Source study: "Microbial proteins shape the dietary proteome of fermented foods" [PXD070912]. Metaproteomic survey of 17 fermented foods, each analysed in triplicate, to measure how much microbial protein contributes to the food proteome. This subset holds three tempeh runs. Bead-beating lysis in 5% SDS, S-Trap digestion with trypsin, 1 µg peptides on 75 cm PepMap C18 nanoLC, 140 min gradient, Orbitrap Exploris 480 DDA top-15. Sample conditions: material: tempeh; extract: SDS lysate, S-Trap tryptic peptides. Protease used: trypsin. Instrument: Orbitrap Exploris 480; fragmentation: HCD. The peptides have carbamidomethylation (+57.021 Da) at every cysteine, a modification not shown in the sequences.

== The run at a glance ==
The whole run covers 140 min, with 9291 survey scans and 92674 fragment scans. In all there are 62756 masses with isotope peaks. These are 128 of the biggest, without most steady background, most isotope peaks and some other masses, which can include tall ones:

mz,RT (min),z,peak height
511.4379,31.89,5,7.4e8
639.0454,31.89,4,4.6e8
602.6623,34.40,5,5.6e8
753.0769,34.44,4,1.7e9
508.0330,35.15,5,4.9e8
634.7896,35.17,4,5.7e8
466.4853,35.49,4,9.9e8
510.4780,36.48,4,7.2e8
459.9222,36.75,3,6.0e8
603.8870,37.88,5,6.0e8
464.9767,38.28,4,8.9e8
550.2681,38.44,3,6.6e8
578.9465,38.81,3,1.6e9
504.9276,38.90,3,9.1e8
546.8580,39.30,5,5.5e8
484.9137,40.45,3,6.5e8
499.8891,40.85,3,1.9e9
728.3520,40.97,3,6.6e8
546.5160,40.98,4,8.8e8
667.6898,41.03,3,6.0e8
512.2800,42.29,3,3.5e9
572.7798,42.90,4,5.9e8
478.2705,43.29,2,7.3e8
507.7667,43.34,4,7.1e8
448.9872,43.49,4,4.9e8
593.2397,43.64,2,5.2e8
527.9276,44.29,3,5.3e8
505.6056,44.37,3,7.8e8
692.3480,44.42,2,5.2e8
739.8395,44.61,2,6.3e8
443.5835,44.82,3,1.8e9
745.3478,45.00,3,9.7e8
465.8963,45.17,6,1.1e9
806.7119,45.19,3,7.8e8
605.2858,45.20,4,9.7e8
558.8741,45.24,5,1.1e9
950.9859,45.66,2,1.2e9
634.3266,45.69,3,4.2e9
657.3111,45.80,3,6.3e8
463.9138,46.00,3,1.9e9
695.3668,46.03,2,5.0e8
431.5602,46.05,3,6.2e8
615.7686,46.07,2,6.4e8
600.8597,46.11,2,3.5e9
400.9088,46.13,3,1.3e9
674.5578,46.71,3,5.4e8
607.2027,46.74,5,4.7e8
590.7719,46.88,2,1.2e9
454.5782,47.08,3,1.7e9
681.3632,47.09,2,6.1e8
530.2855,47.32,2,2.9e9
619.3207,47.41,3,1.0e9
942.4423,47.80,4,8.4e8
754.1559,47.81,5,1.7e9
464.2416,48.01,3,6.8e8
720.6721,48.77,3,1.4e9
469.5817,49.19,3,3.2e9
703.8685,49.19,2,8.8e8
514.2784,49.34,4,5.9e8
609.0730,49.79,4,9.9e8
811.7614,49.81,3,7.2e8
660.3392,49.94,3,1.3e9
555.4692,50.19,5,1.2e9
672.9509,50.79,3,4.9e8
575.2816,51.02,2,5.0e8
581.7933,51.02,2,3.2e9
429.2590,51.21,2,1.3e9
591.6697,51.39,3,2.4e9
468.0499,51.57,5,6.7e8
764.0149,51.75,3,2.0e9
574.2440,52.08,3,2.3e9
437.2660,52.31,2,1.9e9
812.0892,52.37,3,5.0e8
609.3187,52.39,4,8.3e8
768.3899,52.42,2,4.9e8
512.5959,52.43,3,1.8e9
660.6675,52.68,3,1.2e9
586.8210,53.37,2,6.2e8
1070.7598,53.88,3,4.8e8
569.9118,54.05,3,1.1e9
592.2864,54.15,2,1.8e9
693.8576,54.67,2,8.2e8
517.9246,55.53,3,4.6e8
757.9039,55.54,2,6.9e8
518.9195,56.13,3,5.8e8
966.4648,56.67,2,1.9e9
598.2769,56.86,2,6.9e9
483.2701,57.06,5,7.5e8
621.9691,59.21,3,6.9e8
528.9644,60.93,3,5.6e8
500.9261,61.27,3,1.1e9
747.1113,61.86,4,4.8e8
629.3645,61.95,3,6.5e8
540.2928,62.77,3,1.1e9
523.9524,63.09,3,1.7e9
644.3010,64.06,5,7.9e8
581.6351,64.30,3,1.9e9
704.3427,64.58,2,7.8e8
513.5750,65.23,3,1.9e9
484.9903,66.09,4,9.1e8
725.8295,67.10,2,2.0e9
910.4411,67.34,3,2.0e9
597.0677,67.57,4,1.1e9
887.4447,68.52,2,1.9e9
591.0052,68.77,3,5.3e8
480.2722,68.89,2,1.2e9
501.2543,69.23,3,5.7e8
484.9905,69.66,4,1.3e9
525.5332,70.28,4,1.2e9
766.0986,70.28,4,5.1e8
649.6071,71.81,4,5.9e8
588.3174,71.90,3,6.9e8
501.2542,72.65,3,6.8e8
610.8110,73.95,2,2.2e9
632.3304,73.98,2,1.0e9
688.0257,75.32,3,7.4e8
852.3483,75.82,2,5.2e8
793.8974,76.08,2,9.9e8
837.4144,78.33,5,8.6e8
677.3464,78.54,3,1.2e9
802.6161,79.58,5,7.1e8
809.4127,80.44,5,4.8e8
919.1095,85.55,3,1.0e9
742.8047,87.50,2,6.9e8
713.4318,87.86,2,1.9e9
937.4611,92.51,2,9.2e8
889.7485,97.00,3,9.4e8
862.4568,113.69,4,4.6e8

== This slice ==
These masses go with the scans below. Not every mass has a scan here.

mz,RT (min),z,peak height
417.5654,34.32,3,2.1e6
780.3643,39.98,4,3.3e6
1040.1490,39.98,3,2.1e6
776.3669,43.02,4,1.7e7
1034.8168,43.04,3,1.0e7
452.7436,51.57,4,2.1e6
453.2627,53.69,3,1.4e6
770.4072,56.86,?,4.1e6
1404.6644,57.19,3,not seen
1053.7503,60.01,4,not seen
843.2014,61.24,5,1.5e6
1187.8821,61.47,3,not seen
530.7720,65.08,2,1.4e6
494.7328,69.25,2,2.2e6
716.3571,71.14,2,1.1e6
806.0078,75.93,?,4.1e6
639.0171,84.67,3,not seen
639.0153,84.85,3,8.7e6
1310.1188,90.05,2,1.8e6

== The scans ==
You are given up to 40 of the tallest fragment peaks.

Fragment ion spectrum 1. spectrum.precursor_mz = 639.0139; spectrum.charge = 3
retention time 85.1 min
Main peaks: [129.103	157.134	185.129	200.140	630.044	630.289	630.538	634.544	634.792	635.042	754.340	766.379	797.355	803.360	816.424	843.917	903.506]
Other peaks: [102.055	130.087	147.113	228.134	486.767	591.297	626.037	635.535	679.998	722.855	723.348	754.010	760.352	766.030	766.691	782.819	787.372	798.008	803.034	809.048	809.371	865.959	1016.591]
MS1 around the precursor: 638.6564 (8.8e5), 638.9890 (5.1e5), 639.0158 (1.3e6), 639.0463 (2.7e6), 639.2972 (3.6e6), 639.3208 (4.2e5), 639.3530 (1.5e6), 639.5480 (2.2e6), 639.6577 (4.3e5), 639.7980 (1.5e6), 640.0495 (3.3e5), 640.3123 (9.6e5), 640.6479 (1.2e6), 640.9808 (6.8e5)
Fragment assignments: 157.134 (a2), 185.129 (b2), 816.424 (y15++), 865.959 (y16++), 903.506 (y8), 1016.591 (y9)
Peptide matches:
1. ALVTDADNVIPKAVDAFR (60%)
2. another sequence or form (40%)

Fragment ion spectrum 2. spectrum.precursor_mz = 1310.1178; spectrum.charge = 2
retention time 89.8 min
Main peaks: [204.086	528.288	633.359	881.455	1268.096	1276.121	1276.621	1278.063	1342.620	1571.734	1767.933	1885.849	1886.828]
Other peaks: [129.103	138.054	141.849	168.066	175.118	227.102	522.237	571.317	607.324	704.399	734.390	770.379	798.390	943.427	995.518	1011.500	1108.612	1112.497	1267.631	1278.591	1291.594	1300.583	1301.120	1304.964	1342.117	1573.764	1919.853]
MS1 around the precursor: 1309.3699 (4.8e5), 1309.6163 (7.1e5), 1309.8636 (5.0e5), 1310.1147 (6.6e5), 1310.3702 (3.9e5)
Fragment assignments: nothing assigned
Peptide matches: unassigned

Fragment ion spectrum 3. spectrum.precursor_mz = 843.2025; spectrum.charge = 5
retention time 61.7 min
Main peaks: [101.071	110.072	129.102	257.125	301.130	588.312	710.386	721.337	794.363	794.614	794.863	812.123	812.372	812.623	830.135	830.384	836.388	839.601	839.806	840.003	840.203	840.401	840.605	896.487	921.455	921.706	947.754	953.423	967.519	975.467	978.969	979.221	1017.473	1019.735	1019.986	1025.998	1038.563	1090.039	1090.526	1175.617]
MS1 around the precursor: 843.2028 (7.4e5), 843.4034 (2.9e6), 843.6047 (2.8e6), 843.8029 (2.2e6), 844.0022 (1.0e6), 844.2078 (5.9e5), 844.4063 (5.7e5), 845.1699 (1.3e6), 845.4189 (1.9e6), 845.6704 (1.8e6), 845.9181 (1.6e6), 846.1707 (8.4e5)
Fragment assignments: 101.071 (immonium Q), 110.072 (immonium H), 301.130 (b2), 588.312 (y11++), 710.386 (y6), 721.337 (b18+++), 839.601 (precursor-H2O^5), 839.806 (precursor-H2O^5 M+1), 840.003 (precursor-H2O^5 M+2), 840.203 (precursor-H2O^5 M+3), 896.487 (y8), 947.754 (b24+++), 953.423 (b16++), 967.519 (y9), 975.467 (y18++), 1017.473 (b17++), 1025.998 (y19++), 1038.563 (y10), 1090.039 (y20++), 1175.617 (y11)
Peptide matches:
1. HYDDQGRKVDEYGNVEKQTDEYGNPVHAASVTYVATR (90%)

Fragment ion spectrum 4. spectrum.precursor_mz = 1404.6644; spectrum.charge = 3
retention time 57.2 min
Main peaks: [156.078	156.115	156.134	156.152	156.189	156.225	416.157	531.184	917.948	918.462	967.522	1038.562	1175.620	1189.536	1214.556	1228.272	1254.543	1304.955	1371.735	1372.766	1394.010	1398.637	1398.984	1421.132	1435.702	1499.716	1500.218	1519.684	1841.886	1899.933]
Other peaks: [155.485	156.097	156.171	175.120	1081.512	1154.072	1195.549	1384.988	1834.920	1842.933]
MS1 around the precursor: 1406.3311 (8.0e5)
The same neutral mass as scan 3, in a different charge state, but 4 min earlier. Recurring here: scan 3's y9, y10 and y11.
Fragment assignments: 175.120 (y1), 416.157 (b3), 531.184 (b4), 967.522 (y9), 1038.562 (y10), 1154.072 (y21++), 1175.620 (y11), 1189.536 (b20++), 1214.556 (b10), 1371.735 (y13), 1398.984 (precursor-NH3+++), 1421.132 (b24++), 1499.716 (y27++), 1500.218 (y27++ M+1), 1834.920 (y17)
Peptide matches:
1. HYDDQGRKVDEYGNVEKQTDEYGNPVHAASVTYVATR (90%)

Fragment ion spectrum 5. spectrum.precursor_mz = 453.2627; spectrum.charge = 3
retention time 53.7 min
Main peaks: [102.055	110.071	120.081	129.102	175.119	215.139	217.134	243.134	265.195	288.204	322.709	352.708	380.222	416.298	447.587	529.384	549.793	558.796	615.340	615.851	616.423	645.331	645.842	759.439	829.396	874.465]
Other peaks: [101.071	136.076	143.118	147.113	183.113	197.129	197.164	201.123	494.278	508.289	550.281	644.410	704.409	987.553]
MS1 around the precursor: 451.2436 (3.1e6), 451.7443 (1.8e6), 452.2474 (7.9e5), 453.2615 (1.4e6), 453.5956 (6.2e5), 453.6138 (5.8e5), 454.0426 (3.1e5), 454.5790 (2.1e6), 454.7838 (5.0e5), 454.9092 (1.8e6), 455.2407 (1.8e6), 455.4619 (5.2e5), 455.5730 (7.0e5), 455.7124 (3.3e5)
Fragment assignments: 102.055 (immonium E), 175.119 (y1), 215.139 (internal-LE-CO), 243.134 (internal-LE), 265.195 (y4++), 288.204 (y2), 322.709 (y5++), 380.222 (y6++), 416.298 (y3), 447.587 (precursor-NH3+++), 494.278 (y8++), 529.384 (y4), 549.793 (y9-H2O++), 550.281 (y9-NH3++), 558.796 (y9++), 615.340 (y10++), 644.410 (y5), 759.439 (y6), 829.396 (b7), 874.465 (y7), 987.553 (y8)
Peptide matches:
1. KLEIDDDLKLR (99%)

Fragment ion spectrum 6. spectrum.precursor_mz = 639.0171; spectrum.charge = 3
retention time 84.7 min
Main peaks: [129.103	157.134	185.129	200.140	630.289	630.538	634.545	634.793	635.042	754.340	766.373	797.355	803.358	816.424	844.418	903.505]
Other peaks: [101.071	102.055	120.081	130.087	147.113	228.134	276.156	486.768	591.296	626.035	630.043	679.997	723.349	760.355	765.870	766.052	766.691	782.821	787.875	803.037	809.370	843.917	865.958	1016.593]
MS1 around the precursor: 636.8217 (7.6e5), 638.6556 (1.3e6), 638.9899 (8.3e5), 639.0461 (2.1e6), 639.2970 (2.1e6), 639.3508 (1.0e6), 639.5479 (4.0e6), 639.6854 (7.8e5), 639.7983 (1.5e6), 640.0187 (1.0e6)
Fragment assignments: 120.081 (immonium F), 157.134 (a2), 185.129 (b2), 816.424 (y15++), 865.958 (y16++), 903.505 (y8), 1016.593 (y9)
Peptide matches:
1. ALVTDADNVIPKAVDAFR (60%)
2. another sequence or form (40%)

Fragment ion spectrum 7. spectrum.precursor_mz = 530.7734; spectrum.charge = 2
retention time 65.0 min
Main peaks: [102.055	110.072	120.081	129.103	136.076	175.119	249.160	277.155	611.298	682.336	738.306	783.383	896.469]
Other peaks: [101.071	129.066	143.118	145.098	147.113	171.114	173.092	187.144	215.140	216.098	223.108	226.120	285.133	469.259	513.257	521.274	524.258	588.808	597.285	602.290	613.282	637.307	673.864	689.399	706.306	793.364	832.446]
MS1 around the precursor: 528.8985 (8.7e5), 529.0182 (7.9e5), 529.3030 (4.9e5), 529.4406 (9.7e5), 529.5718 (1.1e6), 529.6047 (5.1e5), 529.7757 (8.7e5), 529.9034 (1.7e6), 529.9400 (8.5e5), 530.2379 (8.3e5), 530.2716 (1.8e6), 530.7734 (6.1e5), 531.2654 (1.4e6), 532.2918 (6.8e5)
Fragment assignments: nothing assigned
Peptide matches: not identified

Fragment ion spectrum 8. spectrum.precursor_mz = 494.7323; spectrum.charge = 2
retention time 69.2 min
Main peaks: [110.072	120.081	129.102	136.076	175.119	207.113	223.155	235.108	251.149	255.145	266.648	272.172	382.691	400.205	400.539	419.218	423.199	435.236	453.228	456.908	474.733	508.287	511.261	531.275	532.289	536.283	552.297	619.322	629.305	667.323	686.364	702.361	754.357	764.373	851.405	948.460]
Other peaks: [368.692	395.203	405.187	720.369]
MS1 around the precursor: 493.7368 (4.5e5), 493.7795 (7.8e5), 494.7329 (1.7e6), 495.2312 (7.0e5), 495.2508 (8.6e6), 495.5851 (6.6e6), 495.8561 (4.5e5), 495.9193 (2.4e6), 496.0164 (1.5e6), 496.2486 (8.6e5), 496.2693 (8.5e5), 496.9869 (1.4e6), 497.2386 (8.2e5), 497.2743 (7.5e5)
Fragment assignments: 120.081 (immonium F), 175.119 (y1), 207.113 (a2), 235.108 (b2), 453.228 (y3), 552.297 (y4), 667.323 (y5), 754.357 (y6)
Peptide matches:
1. SFSDVMFR (98%)

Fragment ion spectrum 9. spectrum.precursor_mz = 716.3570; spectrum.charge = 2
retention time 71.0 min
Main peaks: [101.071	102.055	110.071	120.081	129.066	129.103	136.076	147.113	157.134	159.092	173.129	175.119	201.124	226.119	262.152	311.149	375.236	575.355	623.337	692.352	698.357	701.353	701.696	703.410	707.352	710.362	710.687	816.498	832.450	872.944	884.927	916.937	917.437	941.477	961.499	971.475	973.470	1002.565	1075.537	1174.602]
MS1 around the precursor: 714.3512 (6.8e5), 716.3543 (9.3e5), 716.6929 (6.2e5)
Fragment assignments: 101.071 (a2), 102.055 (immonium E), 129.066 (b2), 175.119 (y1), 262.152 (y2), 375.236 (y3), 575.355 (y5), 703.410 (y6), 707.352 (precursor-H2O++), 816.498 (y7), 1002.565 (y9), 1174.602 (y11)
Peptide matches:
1. AGEGDGELQSILSR (99%)

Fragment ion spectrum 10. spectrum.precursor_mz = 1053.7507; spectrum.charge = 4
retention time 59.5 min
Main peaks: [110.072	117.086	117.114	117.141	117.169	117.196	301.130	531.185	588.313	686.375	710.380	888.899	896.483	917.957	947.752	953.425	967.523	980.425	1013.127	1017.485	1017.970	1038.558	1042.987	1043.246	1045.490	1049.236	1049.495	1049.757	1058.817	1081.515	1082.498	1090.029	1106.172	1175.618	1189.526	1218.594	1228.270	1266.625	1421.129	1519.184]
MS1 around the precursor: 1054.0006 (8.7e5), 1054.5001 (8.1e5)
The same neutral mass as scan 4, at another charge, but 2 min later. Shared peaks include scan 4's b4, b20++, b24++, y9, y10 and y11.
Fragment assignments: 110.072 (immonium H), 301.130 (b2), 531.185 (b4), 588.313 (y11++), 686.375 (y13++), 710.380 (y6), 888.899 (b15++), 896.483 (y8), 917.957 (y17++), 947.752 (b24+++), 953.425 (b16++), 967.523 (y9), 1013.127 (b26+++), 1017.485 (b17++), 1038.558 (y10), 1049.236 (precursor-H2O++++), 1049.495 (precursor-NH3++++), 1058.817 (b27+++), 1081.515 (b18++), 1082.498 (b28+++), 1090.029 (y20++), 1106.172 (b29+++), 1175.618 (y11), 1189.526 (b20++), 1218.594 (y22++), 1421.129 (b24++), 1519.184 (b26++)
Peptide matches:
1. HYDDQGRKVDEYGNVEKQTDEYGNPVHAASVTYVATR (90%)

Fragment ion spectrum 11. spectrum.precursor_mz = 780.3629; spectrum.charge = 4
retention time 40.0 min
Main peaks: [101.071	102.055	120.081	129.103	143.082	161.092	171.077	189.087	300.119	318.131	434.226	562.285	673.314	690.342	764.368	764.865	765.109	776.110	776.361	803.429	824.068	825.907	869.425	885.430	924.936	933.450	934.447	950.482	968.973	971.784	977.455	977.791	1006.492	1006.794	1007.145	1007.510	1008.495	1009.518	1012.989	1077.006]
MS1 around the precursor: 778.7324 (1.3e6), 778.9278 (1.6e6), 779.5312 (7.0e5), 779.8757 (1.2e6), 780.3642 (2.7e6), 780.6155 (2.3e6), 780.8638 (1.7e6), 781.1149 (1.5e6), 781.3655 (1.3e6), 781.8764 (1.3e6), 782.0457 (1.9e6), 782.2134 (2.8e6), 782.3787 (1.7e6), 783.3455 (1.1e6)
Fragment assignments: 101.071 (immonium Q), 102.055 (immonium E), 120.081 (immonium F), 129.103 (y1-H2O), 161.092 (a2), 171.077 (b2-H2O), 189.087 (b2), 300.119 (b3-H2O), 318.131 (b3), 434.226 (y4), 562.285 (y5), 673.314 (y6-NH3), 690.342 (y6), 764.368 (precursor-CH4SO++++), 776.110 (precursor-NH3++++), 776.361 (precursor-NH3++++ M+1), 803.429 (y7), 825.907 (y15++), 869.425 (y16++), 885.430 (y25+++), 924.936 (y17-NH3++), 933.450 (y17++), 934.447 (y26+++), 950.482 (y8), 968.973 (y18++), 977.455 (y27+++), 977.791 (y27+++ M+1), 1007.510 (y9), 1077.006 (y20++)
Peptide matches:
1. TSEM[+15.9949]GQSTKESAQSGKDNTQGFLQQTGEK (99%)

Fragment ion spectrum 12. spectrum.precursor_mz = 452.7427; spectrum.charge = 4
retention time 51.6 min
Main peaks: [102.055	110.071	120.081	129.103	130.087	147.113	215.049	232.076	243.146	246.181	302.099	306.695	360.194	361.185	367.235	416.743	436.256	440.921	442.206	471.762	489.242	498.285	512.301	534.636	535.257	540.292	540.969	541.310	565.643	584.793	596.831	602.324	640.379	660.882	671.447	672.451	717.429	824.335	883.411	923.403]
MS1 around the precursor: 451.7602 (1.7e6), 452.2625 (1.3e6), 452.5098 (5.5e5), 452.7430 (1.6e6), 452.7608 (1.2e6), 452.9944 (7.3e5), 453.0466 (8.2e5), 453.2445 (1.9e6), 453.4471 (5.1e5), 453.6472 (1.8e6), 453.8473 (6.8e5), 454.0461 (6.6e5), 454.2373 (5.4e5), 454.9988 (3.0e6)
Fragment assignments: 110.071 (immonium H), 120.081 (b2-NH3++), 129.103 (y1-H2O), 130.087 (y1-NH3), 147.113 (y1), 246.181 (y2), 442.206 (y7++), 535.257 (y9++), 541.310 (b5), 584.793 (y10++), 640.379 (b6), 883.411 (y7)
Peptide matches:
1. VRLGDVVSVHQCPDVK (90%)

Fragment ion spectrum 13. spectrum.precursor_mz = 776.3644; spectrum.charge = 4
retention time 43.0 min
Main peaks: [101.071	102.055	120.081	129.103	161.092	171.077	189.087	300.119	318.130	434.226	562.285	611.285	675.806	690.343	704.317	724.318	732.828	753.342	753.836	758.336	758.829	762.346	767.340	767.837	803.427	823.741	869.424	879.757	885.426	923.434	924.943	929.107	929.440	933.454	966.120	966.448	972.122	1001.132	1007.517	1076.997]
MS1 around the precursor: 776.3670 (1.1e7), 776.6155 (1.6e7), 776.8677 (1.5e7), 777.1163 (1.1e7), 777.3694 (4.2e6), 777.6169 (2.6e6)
Relative to scan 11, this peptide measures about 15.99 Da lighter. The peaks in common include that scan's y4, y5, y6, y7, y9, y16++, y17++ and y25+++. Shifted by that mass, divided by the ion's charge: that scan's y26+++ to 929.107, y27+++ to 972.122.
Fragment assignments: 101.071 (immonium Q), 102.055 (immonium E), 120.081 (immonium F), 129.103 (y1-H2O), 161.092 (a2), 171.077 (b2-H2O), 189.087 (b2), 300.119 (b3-H2O), 318.130 (b3), 434.226 (y4), 562.285 (y5), 690.343 (y6), 767.340 (b22+++), 803.427 (y7), 823.741 (y23+++), 869.424 (y16++), 885.426 (y25+++), 924.943 (y17-NH3++), 929.107 (y26+++), 929.440 (y26+++ M+1), 933.454 (y17++), 972.122 (y27+++), 1001.132 (y28+++), 1007.517 (y9)
Peptide matches:
1. TSEMGQSTKESAQSGKDNTQGFLQQTGEK (90%)

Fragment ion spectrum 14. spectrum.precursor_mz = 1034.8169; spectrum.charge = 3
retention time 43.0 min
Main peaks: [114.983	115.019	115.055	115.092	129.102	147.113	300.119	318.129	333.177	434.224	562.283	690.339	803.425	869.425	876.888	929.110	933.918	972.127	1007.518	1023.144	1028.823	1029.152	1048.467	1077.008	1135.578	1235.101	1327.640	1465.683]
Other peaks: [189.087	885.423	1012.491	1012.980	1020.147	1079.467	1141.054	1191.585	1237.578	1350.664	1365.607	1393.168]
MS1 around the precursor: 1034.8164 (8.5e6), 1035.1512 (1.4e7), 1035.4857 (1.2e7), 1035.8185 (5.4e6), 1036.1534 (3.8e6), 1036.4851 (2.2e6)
The same neutral mass as scan 13, at another charge and at about the same time. Shared peaks include that scan's y4, y5, y6, y7, y9, y16++, y26+++ and y27+++.
Fragment assignments: 129.102 (y1-H2O), 147.113 (y1), 189.087 (b2), 300.119 (b3-H2O), 318.129 (b3), 333.177 (y3), 434.224 (y4), 562.283 (y5), 690.339 (y6), 803.425 (y7), 869.425 (y16++), 876.888 (b17++), 929.110 (y26+++), 933.918 (b18++), 972.127 (y27+++), 1007.518 (y9), 1012.491 (y19++), 1028.823 (precursor-H2O+++), 1029.152 (precursor-NH3+++), 1048.467 (b20++), 1077.008 (y20++), 1079.467 (b10), 1135.578 (y10), 1141.054 (y21++), 1191.585 (y22++), 1235.101 (y23++), 1327.640 (y25++), 1350.664 (y12), 1365.607 (b13), 1393.168 (y26++), 1465.683 (y13)
Peptide matches:
1. TSEMGQSTKESAQSGKDNTQGFLQQTGEK (99%)

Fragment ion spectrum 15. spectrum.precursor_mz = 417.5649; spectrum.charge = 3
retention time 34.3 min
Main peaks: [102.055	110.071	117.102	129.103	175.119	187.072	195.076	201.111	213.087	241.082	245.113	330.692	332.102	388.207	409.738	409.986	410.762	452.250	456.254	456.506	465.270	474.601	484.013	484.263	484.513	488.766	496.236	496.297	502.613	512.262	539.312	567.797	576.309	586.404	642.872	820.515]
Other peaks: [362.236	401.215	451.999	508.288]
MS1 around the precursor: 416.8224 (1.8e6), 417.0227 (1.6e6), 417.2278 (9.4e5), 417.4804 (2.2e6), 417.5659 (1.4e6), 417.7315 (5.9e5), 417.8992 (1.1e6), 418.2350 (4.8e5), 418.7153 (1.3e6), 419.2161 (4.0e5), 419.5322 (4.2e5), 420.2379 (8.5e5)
Fragment assignments: 110.071 (immonium H), 129.103 (y1-H2O), 332.102 (internal-CGN), 362.236 (y6++), 410.762 (y7++), 496.297 (y9++), 567.797 (y10-NH3++), 576.309 (y10++), 586.404 (y5), 820.515 (y7)
Peptide matches:
1. VCGNPHGLIRK (99%)

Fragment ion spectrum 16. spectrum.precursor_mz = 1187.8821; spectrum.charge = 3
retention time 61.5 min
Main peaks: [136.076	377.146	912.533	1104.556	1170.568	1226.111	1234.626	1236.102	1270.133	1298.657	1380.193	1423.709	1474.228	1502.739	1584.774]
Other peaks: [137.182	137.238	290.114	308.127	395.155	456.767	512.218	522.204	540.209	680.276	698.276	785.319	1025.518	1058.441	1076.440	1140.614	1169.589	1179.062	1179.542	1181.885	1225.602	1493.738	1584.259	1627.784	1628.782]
Fragment assignments: 136.076 (immonium Y), 290.114 (b3-H2O), 308.127 (b3), 377.146 (b4-H2O), 395.155 (b4), 456.767 (y8++), 540.209 (b5-H2O), 698.276 (b7-H2O), 785.319 (b8-H2O), 912.533 (y8), 1025.518 (y18++), 1076.440 (b11-H2O), 1104.556 (y20++), 1140.614 (y10), 1181.885 (precursor-H2O+++), 1225.602 (y22-H2O++), 1226.111 (y22-NH3++), 1234.626 (y22++), 1270.133 (y23++), 1298.657 (y24++), 1380.193 (y25++), 1423.709 (y26++), 1474.228 (y27++), 1493.738 (y28-H2O++), 1502.739 (y28++), 1584.259 (y29++), 1584.774 (y29++ M+1), 1627.784 (y30++)
Peptide matches:
1. GSYSYGTSYGAPYGTTYETNTSINNPPSRQTVK (90%)

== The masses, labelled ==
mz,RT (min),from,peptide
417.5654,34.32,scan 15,VCGNPHGLIRK
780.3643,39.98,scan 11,TSEM[+15.9949]GQSTKESAQSGKDNTQGFLQQTGEK
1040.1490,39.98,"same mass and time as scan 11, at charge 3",TSEM[+15.9949]GQSTKESAQSGKDNTQGFLQQTGEK
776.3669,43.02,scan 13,TSEMGQSTKESAQSGKDNTQGFLQQTGEK
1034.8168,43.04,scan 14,TSEMGQSTKESAQSGKDNTQGFLQQTGEK
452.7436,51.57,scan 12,VRLGDVVSVHQCPDVK
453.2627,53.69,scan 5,KLEIDDDLKLR
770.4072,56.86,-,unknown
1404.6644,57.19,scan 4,HYDDQGRKVDEYGNVEKQTDEYGNPVHAASVTYVATR
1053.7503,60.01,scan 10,HYDDQGRKVDEYGNVEKQTDEYGNPVHAASVTYVATR
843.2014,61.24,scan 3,HYDDQGRKVDEYGNVEKQTDEYGNPVHAASVTYVATR
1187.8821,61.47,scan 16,GSYSYGTSYGAPYGTTYETNTSINNPPSRQTVK
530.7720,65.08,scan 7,unknown
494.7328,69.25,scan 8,SFSDVMFR
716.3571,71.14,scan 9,AGEGDGELQSILSR
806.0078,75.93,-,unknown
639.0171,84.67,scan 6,ALVTDADNVIPKAVDAFR (uncertain)
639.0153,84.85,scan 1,ALVTDADNVIPKAVDAFR (uncertain)
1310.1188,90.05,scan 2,unknown